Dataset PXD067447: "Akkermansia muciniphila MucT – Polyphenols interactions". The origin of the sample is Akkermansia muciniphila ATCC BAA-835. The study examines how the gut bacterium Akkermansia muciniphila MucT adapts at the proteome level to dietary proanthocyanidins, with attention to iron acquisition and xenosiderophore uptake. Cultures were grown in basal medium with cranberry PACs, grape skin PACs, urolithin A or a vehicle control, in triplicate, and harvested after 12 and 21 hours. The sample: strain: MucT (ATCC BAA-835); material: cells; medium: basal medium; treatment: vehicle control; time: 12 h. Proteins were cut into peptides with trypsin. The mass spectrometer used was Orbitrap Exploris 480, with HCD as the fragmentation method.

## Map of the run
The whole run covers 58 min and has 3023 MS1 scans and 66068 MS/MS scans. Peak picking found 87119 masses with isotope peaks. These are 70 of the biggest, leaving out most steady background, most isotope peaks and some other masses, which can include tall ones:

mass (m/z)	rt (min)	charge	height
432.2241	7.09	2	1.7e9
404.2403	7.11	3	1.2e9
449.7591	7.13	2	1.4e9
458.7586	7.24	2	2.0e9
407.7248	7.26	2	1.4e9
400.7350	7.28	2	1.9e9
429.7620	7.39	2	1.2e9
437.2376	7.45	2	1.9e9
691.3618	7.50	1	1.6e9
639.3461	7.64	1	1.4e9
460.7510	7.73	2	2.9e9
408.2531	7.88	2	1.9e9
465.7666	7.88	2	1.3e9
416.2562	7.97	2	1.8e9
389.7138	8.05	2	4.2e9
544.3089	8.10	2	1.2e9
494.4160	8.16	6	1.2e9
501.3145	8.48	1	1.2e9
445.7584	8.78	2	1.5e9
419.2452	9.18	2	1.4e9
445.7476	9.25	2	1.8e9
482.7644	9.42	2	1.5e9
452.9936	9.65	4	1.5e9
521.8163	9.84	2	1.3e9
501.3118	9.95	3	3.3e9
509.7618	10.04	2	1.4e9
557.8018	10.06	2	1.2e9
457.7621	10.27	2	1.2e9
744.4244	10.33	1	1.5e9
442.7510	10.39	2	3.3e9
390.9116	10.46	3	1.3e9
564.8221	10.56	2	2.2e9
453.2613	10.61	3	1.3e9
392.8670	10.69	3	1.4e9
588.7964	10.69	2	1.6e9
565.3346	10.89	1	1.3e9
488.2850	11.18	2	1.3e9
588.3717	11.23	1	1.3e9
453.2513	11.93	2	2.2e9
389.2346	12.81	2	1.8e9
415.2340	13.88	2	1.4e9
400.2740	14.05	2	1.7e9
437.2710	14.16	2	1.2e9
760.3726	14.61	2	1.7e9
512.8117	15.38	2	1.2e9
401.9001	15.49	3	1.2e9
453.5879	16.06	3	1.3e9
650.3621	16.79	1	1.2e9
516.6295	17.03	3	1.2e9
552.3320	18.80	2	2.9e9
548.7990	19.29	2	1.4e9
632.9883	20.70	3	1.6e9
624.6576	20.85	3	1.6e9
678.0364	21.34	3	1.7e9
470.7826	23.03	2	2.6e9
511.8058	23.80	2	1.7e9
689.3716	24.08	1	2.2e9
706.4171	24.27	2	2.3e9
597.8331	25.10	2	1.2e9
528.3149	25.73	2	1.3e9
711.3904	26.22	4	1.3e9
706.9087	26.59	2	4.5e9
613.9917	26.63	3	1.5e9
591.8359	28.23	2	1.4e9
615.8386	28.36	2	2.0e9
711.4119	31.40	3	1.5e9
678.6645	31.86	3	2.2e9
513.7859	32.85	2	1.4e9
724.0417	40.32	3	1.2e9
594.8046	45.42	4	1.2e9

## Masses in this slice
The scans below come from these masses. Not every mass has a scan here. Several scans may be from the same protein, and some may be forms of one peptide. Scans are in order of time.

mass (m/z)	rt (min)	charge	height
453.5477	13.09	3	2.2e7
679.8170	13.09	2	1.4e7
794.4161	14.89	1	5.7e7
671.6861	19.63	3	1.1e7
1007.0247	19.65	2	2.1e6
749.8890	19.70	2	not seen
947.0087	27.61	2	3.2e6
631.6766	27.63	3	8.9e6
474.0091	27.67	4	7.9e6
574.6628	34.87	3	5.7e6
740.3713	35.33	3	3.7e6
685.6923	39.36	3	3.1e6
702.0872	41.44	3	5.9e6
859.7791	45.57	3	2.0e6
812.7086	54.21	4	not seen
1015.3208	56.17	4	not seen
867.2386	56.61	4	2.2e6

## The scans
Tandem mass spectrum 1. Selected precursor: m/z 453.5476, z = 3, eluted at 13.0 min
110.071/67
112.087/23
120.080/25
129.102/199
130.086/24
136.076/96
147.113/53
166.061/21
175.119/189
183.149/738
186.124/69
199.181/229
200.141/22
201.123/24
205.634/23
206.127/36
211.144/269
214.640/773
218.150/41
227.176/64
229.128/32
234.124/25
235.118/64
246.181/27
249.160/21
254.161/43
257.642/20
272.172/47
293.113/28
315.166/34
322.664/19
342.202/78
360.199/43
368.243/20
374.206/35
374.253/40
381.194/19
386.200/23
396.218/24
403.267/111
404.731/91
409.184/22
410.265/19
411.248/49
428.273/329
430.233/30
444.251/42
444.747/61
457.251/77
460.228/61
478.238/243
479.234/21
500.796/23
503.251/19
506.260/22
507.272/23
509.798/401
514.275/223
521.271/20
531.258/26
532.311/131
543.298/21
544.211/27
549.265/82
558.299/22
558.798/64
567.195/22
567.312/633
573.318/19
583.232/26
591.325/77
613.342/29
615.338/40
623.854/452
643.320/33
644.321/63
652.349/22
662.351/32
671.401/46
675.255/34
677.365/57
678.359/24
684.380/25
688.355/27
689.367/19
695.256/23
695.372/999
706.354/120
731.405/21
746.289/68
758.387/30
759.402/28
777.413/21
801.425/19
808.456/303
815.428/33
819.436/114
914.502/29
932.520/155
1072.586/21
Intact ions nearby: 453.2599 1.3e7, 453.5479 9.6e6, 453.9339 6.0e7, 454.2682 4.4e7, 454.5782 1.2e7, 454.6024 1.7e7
Best hit: YDGHAMAVGPNAR
Match confidence: good, 90%
Protein: Nickel-dependent hydrogenase large subunit (Amuc_2129, B2UPR0)
Peak identities: 110.071 imm(H) | 112.087 imm(R-NH3) | 136.076 imm(Y) | 175.119 y1 | 229.128 y4^2 | 257.642 y5^2 | 360.199 y3 | 457.251 y4 | 514.275 y5 | 544.211 b5 | 613.342 y6 | 675.255 b6 | 684.380 y7 | 746.289 b7 | 815.428 y8
Looks chimeric with: ILDLPHKDPRR (3+, m/z 453.93): 227.176 b2 | 342.202 b3 | 428.273 y3 | 543.298 y4 | 808.456 y6 | 932.520 b8

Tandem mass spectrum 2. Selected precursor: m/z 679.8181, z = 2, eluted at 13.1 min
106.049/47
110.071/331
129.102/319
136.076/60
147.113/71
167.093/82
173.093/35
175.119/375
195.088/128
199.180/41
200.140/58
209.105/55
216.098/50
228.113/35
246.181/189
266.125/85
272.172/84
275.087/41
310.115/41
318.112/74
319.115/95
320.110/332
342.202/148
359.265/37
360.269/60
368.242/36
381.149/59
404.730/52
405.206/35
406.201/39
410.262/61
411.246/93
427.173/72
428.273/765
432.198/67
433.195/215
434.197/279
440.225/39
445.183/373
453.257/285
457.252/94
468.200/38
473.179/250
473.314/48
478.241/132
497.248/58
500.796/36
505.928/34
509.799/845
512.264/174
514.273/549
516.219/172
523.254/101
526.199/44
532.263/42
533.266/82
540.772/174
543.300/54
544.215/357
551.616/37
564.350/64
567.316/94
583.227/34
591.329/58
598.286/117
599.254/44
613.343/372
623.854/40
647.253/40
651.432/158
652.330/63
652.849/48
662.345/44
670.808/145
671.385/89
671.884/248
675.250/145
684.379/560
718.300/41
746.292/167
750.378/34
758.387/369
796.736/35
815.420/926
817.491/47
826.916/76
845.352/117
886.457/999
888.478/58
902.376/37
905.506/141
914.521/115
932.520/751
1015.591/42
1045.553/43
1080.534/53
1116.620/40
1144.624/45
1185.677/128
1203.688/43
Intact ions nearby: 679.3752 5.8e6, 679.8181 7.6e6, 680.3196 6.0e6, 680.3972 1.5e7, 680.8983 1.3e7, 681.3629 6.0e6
The same neutral mass as scan 1, in a different charge state and at about the same time. Recurring here: scan 1's b6, b7, y1, y4, y5, y6, y7 and y8.
Best hit: YDGHAMAVGPNAR
Match confidence: firm, 99%
Protein: Nickel-dependent hydrogenase large subunit (Amuc_2129, B2UPR0)
Peak identities: 110.071 imm(H) | 136.076 imm(Y) | 167.093 internal GH-CO | 175.119 y1 | 195.088 internal GH | 209.105 internal HA | 266.125 internal GHA | 310.115 internal DGH | 318.112 b3-H2O | 381.149 internal DGHA | 440.225 y4-NH3 | 445.183 a4 | 457.252 y4 | 473.179 b4 | 497.248 y5-NH3 | 512.264 y10^2 | 514.273 y5 | 516.219 a5 | 532.263 y11-NH3^2 | 540.772 y11^2 | 544.215 b5 | 598.286 y12^2 | 613.343 y6 | 670.808 p-H2O^2 | 675.250 b6 | 684.379 y7 | 718.300 a7 | 746.292 b7 | 815.420 y8 | 886.457 y9 | 902.376 b9 | 1080.534 y11
Looks chimeric with: ILDLPHKDPRR (2+, m/z 680.40): 342.202 b3 | 428.273 y3 | 543.300 y4 | 817.491 b7 | 905.506 y7 | 932.520 b8 | 1185.677 b10

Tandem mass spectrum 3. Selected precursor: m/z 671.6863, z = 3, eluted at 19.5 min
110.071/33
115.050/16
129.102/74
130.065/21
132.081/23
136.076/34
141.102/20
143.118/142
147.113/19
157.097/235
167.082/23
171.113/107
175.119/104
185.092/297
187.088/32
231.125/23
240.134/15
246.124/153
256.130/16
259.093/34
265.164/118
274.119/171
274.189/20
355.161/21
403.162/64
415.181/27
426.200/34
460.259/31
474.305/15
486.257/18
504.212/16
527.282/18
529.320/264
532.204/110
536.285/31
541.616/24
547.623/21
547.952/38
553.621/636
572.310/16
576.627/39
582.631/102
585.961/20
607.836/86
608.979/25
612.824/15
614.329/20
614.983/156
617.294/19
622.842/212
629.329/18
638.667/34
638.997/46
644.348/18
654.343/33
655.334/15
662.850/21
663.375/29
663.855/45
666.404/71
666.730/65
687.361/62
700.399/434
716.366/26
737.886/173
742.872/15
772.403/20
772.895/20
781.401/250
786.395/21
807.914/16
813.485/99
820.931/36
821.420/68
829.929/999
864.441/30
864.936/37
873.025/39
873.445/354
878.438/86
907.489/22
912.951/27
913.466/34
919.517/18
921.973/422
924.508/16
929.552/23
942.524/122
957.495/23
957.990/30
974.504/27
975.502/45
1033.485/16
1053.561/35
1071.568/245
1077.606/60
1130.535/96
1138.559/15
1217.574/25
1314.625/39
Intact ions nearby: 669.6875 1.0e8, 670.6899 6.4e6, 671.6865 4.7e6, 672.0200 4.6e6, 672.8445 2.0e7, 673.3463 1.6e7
Best hit: VAPSPSTEPVEKFDPTRR
Match confidence: firm, 99%
Protein: UvrABC system protein B (uvrB, B2ULI9)
Peak identities: 143.118 a2 | 157.097 internal PS-CO | 167.082 internal PS-H2O | 171.113 b2 | 175.119 y1 | 185.092 internal PS | 256.130 internal APS | 265.164 y4^2 | 415.181 internal PSTE | 460.259 y7^2 | 529.320 y4 | 582.631 y15^3 | 614.329 y10-NH3^2 | 614.983 y16^3 | 622.842 y10^2 | 644.348 y5 | 687.361 y11^2 | 716.366 internal PVEKFD | 737.886 y12^2 | 742.872 b14^2 | 772.403 y13-H2O^2 | 772.895 y13-NH3^2 | 781.401 y13^2 | 820.931 y14-H2O^2 | 821.420 y14-NH3^2 | 829.929 y14^2 | 864.441 y15-H2O^2 | 864.936 y15-NH3^2 | 873.445 y15^2 | 913.466 y16-NH3^2 | 919.517 y7 | 921.973 y16^2 | 957.495 y17^2 | 957.990 y17^2+i

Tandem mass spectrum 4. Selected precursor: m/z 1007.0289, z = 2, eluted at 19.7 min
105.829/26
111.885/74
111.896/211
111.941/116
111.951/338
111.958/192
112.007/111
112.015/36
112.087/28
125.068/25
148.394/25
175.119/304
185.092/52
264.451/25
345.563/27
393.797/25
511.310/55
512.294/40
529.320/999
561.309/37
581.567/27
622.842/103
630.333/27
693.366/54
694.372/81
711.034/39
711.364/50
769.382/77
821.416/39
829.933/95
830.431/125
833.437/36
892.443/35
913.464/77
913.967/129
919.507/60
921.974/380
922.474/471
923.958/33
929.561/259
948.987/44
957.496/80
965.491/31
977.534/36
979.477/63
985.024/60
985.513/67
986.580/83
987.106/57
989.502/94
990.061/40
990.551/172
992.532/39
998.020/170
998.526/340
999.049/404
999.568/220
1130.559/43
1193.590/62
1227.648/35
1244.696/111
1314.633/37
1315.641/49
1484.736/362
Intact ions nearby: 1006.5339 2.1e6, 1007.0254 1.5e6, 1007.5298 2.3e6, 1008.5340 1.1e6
The same neutral mass as scan 3, in a different charge state and at about the same time. The peaks in common include scan 3's y1, y4, y7, y10^2, y14^2, y16^2 and y17^2.
Best hit: VAPSPSTEPVEKFDPTRR
Match confidence: good, 90%
Protein: UvrABC system protein B (uvrB, B2ULI9)
Peak identities: 112.087 imm(R-NH3) | 175.119 y1 | 185.092 internal PS | 511.310 y4-H2O | 512.294 y4-NH3 | 529.320 y4 | 622.842 y10^2 | 769.382 b8 | 821.416 y14-NH3^2 | 829.933 y14^2 | 830.431 y14^2+i | 913.464 y16-NH3^2 | 913.967 y16-NH3^2+i | 919.507 y7 | 921.974 y16^2 | 922.474 y16^2+i | 948.987 y17-NH3^2 | 957.496 y17^2 | 965.491 b10 | 998.020 p-H2O^2 | 998.526 p-NH3^2 | 1227.648 y10-NH3 | 1244.696 y10 | 1484.736 b14

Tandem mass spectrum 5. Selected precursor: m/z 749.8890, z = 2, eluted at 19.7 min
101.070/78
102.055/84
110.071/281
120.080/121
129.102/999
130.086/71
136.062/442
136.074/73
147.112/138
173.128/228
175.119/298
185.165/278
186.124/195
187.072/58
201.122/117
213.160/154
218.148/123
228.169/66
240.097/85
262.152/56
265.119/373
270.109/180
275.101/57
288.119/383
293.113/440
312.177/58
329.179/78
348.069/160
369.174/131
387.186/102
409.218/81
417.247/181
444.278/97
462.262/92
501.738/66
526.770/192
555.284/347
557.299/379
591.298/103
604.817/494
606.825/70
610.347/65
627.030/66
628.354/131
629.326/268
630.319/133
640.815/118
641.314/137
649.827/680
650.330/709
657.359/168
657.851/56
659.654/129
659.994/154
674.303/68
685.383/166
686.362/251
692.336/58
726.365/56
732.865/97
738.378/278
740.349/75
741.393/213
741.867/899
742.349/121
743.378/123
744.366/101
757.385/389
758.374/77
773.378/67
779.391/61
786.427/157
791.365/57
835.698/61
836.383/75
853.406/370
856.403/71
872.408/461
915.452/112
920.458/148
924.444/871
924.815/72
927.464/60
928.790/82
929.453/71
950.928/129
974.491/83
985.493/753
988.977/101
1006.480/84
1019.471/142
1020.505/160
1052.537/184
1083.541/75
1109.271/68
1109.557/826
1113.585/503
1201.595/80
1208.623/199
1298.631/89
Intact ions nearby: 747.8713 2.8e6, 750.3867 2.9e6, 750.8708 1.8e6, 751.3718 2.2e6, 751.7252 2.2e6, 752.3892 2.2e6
Best hit: SIPGTQETPYIHR
Match confidence: good, 90%
Protein: CN hydrolase domain-containing protein (Amuc_0158, B2ULV8)
Peak identities: 101.070 imm(Q) | 102.055 imm(E) | 110.071 imm(H) | 136.074 imm(Y) | 173.128 a2 | 175.119 y1 | 201.122 b2 | 312.177 y2 | 640.815 y11-H2O^2 | 641.314 y11-NH3^2 | 649.827 y11^2 | 650.330 y11^2+i | 685.383 y5 | 786.427 y6 | 915.452 y7 | 1201.595 y10 | 1298.631 y11
Looks chimeric with: EYVGKADFETVSR (2+, m/z 750.87): 262.152 y2 | 293.113 b2 | 738.378 y6 | 853.406 y7 | 924.444 y8 | 1052.537 y9 | 1109.557 y10 | 1208.623 y11

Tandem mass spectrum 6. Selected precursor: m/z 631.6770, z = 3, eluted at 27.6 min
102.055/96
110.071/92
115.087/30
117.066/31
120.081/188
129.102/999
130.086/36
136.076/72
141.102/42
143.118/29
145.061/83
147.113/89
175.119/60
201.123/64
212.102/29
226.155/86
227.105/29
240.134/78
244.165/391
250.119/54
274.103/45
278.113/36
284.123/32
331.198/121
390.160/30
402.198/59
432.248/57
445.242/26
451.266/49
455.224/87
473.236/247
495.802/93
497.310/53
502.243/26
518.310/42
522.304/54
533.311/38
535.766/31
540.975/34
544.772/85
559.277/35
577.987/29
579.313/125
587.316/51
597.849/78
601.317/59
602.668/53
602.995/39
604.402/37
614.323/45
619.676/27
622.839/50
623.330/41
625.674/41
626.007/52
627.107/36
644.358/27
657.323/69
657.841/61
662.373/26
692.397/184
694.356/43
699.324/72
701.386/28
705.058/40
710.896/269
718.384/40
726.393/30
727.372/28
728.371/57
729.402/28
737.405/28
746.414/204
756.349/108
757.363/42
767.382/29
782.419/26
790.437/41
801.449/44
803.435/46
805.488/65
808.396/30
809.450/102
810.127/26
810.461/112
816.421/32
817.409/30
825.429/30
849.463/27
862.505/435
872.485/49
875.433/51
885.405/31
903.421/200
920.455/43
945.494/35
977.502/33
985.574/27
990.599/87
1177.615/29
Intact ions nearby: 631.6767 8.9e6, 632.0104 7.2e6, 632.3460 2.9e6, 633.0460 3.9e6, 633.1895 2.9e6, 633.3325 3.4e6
Best hit: SGEKAPEGFKGILFTSPK
Match confidence: firm, 99%
Protein: UvrABC system protein B (uvrB, B2ULI9)
Peak identities: 102.055 imm(E) | 117.066 a2 | 120.081 imm(F) | 129.102 y1-H2O | 130.086 y1-NH3 | 145.061 b2 | 147.113 y1 | 226.155 y2-H2O | 227.105 internal PE | 244.165 y2 | 274.103 b3 | 284.123 internal PEG | 331.198 y3 | 402.198 b4 | 432.248 y4 | 445.242 a5 | 455.224 b5-H2O | 473.236 b5 | 495.802 y9^2 | 535.766 b11-H2O^2 | 544.772 b11^2 | 579.313 y5 | 597.849 y11^2 | 601.317 b12^2 | 602.668 y17^3 | 625.674 p-H2O^3 | 626.007 p-H2O^3+i | 662.373 y12^2 | 692.397 y6 | 699.324 b7 | 710.896 y13^2 | 737.405 y14-H2O^2 | 746.414 y14^2 | 756.349 b8 | 801.449 y15-H2O^2 | 805.488 y7 | 810.461 y15^2 | 816.421 b16-H2O^2 | 825.429 b16^2 | 862.505 y8 | 885.405 b9-H2O | 903.421 b9 | 990.599 y9

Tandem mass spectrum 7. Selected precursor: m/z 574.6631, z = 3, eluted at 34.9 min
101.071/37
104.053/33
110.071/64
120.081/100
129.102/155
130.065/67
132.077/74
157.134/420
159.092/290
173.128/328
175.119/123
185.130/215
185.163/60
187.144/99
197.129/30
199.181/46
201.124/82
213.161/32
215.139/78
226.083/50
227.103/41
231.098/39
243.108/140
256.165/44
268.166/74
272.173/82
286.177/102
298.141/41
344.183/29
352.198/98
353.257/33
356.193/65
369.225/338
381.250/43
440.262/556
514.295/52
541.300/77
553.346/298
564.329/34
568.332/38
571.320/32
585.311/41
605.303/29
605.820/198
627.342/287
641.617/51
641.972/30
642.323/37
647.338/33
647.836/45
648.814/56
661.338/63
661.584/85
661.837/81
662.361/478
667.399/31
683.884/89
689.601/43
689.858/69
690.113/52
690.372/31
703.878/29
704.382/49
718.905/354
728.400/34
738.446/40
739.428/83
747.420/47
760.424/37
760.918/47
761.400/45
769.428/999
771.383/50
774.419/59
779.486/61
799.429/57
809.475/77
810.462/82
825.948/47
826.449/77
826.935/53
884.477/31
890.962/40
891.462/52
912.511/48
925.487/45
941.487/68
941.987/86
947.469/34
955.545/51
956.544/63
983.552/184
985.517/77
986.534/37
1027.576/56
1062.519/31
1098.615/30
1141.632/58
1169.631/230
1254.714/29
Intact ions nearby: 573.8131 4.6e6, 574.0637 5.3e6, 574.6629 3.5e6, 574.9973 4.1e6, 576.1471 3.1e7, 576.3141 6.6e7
Best hit: ALTLLERDAWIAPPR
Match confidence: firm, 99%
Protein: Regulatory protein GntR HTH (Amuc_1673, B2UM47)
Peak identities: 157.134 a2 | 159.092 imm(W) | 175.119 y1 | 185.130 b2 | 187.144 internal LT-CO | 197.129 internal LT-H2O | 215.139 internal LT | 268.166 b3-H2O | 272.173 y2 | 286.177 b3 | 352.198 y3-NH3 | 369.225 y3 | 381.250 b4-H2O | 440.262 y4 | 541.300 y9^2 | 553.346 y5 | 605.820 y10^2 | 662.361 y11^2 | 718.905 y12^2 | 739.428 y6 | 760.424 y13-H2O^2 | 760.918 y13-NH3^2 | 769.428 y13^2 | 810.462 y7 | 912.511 b8 | 925.487 y8 | 983.552 b9 | 1141.632 a10 | 1169.631 b10

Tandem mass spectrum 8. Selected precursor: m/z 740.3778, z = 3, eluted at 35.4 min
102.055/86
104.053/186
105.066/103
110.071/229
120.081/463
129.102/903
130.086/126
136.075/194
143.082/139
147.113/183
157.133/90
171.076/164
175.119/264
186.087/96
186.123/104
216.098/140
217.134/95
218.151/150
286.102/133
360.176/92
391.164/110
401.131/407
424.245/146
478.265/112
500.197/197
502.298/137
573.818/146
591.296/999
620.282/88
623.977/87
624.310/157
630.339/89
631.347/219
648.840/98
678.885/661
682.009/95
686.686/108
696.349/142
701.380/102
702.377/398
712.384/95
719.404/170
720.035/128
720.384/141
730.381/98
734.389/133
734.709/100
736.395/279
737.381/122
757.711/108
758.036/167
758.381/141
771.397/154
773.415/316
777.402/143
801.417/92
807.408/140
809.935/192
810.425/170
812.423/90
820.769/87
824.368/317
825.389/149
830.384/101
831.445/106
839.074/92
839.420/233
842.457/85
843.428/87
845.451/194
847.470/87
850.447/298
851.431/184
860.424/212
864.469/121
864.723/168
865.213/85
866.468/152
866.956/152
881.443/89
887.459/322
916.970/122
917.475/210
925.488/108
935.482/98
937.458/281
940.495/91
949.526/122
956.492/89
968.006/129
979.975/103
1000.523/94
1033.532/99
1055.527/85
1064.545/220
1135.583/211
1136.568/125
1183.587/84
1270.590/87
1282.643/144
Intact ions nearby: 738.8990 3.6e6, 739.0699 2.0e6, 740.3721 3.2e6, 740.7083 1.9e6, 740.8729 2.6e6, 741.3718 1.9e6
Best hit: HLNGEC[Propionamide]VLFADVMTDSIKR
Match confidence: speculative, 35%
Alternatives: something else (fair, 65%)
Protein: UvrABC system protein B (uvrB, B2ULI9), if the peptide is right
Peak identities: 102.055 imm(E) | 104.053 imm(M) | 110.071 imm(H) | 120.081 imm(F) | 175.119 y1 | 702.377 y6-NH3 | 719.404 y6 | 824.368 b7 | 850.447 y7 | 937.458 b8 | 949.526 y8 | 1064.545 y9 | 1135.583 y10 | 1270.590 b11 | 1282.643 y11

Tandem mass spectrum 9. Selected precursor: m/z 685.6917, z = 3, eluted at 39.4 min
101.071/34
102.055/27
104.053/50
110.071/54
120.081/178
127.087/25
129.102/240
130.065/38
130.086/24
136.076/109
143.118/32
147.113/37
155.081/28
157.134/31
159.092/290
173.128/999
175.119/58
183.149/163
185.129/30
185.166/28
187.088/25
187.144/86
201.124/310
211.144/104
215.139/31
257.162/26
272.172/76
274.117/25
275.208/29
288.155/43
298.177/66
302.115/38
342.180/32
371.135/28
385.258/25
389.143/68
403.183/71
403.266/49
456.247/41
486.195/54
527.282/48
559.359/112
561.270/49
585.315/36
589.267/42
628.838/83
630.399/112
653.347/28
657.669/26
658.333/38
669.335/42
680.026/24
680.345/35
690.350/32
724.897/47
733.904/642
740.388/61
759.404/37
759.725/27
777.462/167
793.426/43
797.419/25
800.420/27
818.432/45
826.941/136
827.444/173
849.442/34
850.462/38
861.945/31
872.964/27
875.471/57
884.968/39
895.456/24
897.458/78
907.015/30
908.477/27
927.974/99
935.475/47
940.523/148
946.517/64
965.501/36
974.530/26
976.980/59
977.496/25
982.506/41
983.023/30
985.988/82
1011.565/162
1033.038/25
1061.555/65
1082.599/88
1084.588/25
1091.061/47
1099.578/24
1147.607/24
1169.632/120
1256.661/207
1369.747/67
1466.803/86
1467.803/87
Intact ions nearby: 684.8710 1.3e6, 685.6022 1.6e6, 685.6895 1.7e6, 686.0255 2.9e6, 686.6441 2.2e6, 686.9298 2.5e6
Best hit: SLSDWPLSSAAYFAGVQKK
Match confidence: firm, 99%
Protein: Nickel-dependent hydrogenase large subunit (Amuc_2129, B2UPR0)
Peak identities: 101.071 imm(Q) | 120.081 imm(F) | 129.102 y1-H2O | 130.086 y1-NH3 | 136.076 imm(Y) | 147.113 y1 | 159.092 imm(W) | 173.128 a2 | 183.149 internal PL-CO | 201.124 b2 | 211.144 internal PL | 257.162 internal QK | 274.117 internal DW-CO | 275.208 y2 | 288.155 b3 | 298.177 internal PLS | 302.115 internal DW | 371.135 internal SDW-H2O | 385.258 y3-H2O | 389.143 internal SDW | 403.183 b4 | 403.266 y3 | 456.247 internal PLSSA | 486.195 internal SDWP | 527.282 internal PLSSAA | 559.359 y5 | 561.270 a5 | 585.315 y11^2 | 589.267 b5 | 628.838 y12^2 | 630.399 y6 | 724.897 y14-H2O^2 | 733.904 y14^2 | 777.462 y7 | 818.432 y15-NH3^2 | 826.941 y15^2 | 827.444 y15^2+i | 927.974 y17^2 | 940.523 y8 | 1011.565 y9 | 1082.599 y10 | 1169.632 y11 | 1256.661 y12 | 1369.747 y13 | 1466.803 y14 | 1467.803 y14+i

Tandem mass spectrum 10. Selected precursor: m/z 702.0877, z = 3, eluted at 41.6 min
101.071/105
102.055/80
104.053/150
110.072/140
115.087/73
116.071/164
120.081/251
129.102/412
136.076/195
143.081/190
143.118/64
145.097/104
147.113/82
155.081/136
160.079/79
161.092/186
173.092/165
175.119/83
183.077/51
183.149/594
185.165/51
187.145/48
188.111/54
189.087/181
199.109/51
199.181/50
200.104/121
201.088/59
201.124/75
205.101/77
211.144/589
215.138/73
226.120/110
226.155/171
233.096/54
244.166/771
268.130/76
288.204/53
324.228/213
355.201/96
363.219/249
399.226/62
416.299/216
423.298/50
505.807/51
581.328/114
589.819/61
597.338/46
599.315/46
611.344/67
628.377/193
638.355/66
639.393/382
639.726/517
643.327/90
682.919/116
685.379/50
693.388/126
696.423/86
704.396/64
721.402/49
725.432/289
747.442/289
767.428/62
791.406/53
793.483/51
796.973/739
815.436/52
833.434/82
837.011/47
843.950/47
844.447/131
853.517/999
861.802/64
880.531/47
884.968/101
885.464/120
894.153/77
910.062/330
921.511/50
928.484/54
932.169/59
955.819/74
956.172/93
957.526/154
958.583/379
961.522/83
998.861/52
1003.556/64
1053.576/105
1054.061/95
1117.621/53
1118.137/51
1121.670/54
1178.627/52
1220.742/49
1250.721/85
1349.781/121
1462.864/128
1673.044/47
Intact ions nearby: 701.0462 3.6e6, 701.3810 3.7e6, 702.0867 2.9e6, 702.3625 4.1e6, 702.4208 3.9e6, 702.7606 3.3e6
Best hit: STPLIVEQIIRPTGLLEPK
Match confidence: firm, 99%
Protein: UvrABC system protein B (uvrB, B2ULI9)
Peak identities: 101.071 imm(Q) | 102.055 imm(E) | 129.102 y1-H2O | 147.113 y1 | 161.092 a2 | 189.087 b2 | 226.155 y2-H2O | 244.166 y2 | 268.130 b3-H2O | 324.228 internal PLI | 355.201 y3-H2O | 399.226 b4 | 423.298 internal PLIV | 505.807 y9^2 | 611.344 internal PTGLLE | 639.393 y17^3 | 639.726 y17^3+i | 682.919 y12^2 | 747.442 y13^2 | 796.973 y14^2 | 853.517 y15^2 | 910.062 y16^2 | 958.583 y17^2

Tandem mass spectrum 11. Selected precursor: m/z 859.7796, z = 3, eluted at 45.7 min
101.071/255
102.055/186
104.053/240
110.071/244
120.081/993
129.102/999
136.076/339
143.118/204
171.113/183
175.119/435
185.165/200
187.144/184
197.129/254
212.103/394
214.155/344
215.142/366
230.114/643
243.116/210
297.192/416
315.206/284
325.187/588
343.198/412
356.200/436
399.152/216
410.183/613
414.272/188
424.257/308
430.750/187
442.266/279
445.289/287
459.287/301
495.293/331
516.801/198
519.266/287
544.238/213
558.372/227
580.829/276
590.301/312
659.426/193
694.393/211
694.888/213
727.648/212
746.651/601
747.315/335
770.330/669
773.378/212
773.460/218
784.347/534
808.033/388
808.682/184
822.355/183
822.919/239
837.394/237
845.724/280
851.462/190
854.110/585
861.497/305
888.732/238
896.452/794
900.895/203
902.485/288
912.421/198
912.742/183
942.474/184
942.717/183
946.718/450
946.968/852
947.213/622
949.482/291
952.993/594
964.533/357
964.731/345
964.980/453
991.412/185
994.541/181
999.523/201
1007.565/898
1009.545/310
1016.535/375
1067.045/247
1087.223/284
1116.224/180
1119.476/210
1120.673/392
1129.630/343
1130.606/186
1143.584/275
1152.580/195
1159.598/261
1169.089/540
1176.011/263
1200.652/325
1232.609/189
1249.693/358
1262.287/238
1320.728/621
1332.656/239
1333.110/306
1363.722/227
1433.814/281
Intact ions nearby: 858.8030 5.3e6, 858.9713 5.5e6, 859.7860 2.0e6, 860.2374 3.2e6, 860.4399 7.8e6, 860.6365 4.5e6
Best hit: none found

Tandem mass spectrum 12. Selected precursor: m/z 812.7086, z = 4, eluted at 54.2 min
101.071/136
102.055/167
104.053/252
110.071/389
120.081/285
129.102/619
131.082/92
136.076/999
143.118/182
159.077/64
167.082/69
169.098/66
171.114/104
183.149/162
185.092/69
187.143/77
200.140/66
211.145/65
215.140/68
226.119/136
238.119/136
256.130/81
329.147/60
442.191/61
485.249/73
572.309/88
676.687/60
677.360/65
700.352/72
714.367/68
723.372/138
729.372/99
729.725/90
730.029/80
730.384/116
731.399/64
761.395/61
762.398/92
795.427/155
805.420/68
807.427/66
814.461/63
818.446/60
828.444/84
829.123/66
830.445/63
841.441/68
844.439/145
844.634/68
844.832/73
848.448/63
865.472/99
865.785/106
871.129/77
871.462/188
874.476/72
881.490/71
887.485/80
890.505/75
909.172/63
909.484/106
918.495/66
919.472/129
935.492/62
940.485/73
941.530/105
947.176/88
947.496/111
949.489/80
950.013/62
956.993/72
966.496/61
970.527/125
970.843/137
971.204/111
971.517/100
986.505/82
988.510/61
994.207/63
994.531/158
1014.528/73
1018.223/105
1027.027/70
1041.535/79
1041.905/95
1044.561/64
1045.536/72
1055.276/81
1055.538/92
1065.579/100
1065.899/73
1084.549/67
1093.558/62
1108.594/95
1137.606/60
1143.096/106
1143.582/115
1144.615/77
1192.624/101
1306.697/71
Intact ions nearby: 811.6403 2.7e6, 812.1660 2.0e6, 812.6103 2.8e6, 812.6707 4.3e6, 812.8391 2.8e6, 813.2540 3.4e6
Best hit: unassigned

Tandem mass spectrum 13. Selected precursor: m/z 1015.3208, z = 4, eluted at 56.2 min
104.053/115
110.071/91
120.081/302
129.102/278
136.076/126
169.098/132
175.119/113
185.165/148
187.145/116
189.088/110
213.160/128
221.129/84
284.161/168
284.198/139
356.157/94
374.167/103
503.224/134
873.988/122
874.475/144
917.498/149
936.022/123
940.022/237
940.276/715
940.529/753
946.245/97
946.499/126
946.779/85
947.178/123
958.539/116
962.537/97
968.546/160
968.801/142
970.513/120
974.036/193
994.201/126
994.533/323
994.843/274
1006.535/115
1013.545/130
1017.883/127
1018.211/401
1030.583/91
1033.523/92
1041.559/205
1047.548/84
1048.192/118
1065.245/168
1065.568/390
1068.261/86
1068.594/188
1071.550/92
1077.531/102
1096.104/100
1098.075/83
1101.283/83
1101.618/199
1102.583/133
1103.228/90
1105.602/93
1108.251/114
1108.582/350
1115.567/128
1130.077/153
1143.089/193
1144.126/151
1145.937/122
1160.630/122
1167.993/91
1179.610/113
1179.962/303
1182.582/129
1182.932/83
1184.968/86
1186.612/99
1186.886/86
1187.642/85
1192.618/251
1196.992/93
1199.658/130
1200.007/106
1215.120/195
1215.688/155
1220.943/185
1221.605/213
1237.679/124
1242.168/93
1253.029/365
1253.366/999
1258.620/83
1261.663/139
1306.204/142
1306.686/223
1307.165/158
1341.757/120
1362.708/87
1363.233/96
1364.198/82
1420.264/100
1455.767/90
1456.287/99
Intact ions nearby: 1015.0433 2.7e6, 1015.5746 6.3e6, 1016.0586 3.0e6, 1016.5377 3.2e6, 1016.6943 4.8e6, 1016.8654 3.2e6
Best hit: TSLPASSLVETVANKIKQMILSGSLVNILPGERELGHR
Match confidence: good, 90%
Protein: Regulatory protein GntR HTH (Amuc_1673, B2UM47)
Peak identities: 104.053 imm(M) | 110.071 imm(H) | 175.119 y1 | 189.088 b2 | 284.161 b3-H2O | 873.988 y16^2 | 917.498 y17^2 | 940.022 y35^4 | 940.276 y35^4+i | 940.529 y35^4+2i | 958.539 y26^3 | 974.036 y18^2 | 1030.583 y19^2 | 1033.523 y9-NH3 | 1068.261 y29^3 | 1068.594 y29^3+i | 1096.104 y20^2 | 1101.283 y30^3 | 1101.618 y30^3+i | 1167.993 y32^3 | 1196.992 y33^3 | 1253.029 y35^3 | 1253.366 y35^3+i

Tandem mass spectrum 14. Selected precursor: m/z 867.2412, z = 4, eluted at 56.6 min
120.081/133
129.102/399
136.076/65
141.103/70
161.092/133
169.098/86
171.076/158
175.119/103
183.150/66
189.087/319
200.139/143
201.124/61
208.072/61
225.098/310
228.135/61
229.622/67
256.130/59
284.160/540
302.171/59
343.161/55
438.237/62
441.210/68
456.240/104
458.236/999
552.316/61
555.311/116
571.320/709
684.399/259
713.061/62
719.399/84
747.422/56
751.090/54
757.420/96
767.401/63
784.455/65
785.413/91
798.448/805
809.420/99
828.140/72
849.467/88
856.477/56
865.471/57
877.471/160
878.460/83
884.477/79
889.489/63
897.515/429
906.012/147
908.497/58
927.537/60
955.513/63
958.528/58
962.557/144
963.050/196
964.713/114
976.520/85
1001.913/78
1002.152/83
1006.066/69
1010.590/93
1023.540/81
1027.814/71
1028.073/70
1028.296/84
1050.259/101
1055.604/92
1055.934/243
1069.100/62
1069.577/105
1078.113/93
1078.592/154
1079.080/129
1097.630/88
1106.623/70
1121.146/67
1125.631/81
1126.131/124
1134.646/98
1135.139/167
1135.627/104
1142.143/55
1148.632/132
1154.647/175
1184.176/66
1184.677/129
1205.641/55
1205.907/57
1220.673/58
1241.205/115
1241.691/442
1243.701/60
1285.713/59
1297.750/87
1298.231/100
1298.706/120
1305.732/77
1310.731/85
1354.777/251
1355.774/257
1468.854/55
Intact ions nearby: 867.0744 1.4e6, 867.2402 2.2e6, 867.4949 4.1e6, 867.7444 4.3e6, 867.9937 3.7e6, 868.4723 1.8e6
Relative to scan 13, the neutral mass is about 592.32 Da lighter. Shared peaks include scan 13's b2 and y1. Moved by the same mass, divided by the ion's charge: that scan's y35^3 to 1055.604 (y30^3 here).
Best hit: TSLPASSLVETVANKIKQMILSGSLVNILPGER
Match confidence: firm, 99%
Protein: Regulatory protein GntR HTH (Amuc_1673, B2UM47)
Peak identities: 141.103 internal PA-CO | 161.092 a2 | 169.098 internal PA | 171.076 b2-H2O | 175.119 y1 | 189.087 b2 | 200.139 internal NI-CO | 201.124 internal SL | 228.135 internal NI | 229.622 y4^2 | 256.130 internal PAS | 284.160 b3-H2O | 302.171 b3 | 343.161 internal PASS | 441.210 y4-NH3 | 458.236 y4 | 555.311 internal PASSLV | 571.320 y5 | 684.399 y6 | 798.448 y7 | 856.477 b9 | 897.515 y8 | 1010.590 y9 | 1055.604 y30^3 | 1055.934 y30^3+i | 1097.630 y10 | 1154.647 y11 | 1241.205 y23^2 | 1241.691 y12 | 1305.732 y24^2 | 1354.777 y13 | 1355.774 y13+i

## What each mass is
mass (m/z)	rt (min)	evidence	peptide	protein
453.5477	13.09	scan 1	YDGHAMAVGPNAR	Nickel-dependent hydrogenase large subunit (B2UPR0)
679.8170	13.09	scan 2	YDGHAMAVGPNAR	Nickel-dependent hydrogenase large subunit (B2UPR0)
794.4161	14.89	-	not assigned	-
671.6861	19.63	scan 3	VAPSPSTEPVEKFDPTRR	uvrB
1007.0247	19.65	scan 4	VAPSPSTEPVEKFDPTRR	uvrB
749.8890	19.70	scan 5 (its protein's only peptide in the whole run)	SIPGTQETPYIHR	CN hydrolase domain-containing protein (B2ULV8) (rests on one peptide)
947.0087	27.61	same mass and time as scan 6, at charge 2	SGEKAPEGFKGILFTSPK	uvrB
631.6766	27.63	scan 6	SGEKAPEGFKGILFTSPK	uvrB
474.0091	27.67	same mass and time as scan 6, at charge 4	SGEKAPEGFKGILFTSPK	uvrB
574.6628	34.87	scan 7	ALTLLERDAWIAPPR	Regulatory protein GntR HTH (B2UM47)
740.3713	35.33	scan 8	HLNGEC[Propionamide]VLFADVMTDSIKR (only a guess)	uvrB, if the peptide is right
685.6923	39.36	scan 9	SLSDWPLSSAAYFAGVQKK	Nickel-dependent hydrogenase large subunit (B2UPR0)
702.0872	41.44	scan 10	STPLIVEQIIRPTGLLEPK	uvrB
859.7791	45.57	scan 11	not assigned	-
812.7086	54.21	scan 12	not assigned	-
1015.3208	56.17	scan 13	TSLPASSLVETVANKIKQMILSGSLVNILPGERELGHR	Regulatory protein GntR HTH (B2UM47)
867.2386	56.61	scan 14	TSLPASSLVETVANKIKQMILSGSLVNILPGER	Regulatory protein GntR HTH (B2UM47)

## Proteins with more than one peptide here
- Scans 1, 2 and 9: 2 peptides of Nickel-dependent hydrogenase large subunit (Amuc_2129, B2UPR0). These scans cover residues 146-164 and 386-398 of its 585 residues.
- Scans 3, 4, 6 and 10: 3 peptides of UvrABC system protein B (uvrB, B2ULI9). These scans cover residues 419-436 and 440-476 of its 715 residues. Scan 8 may belong here too.
- Scans 7, 13 and 14: 3 peptides of Regulatory protein GntR HTH (Amuc_1673, B2UM47). These scans cover residues 2-39 and 50-64 of its 366 residues.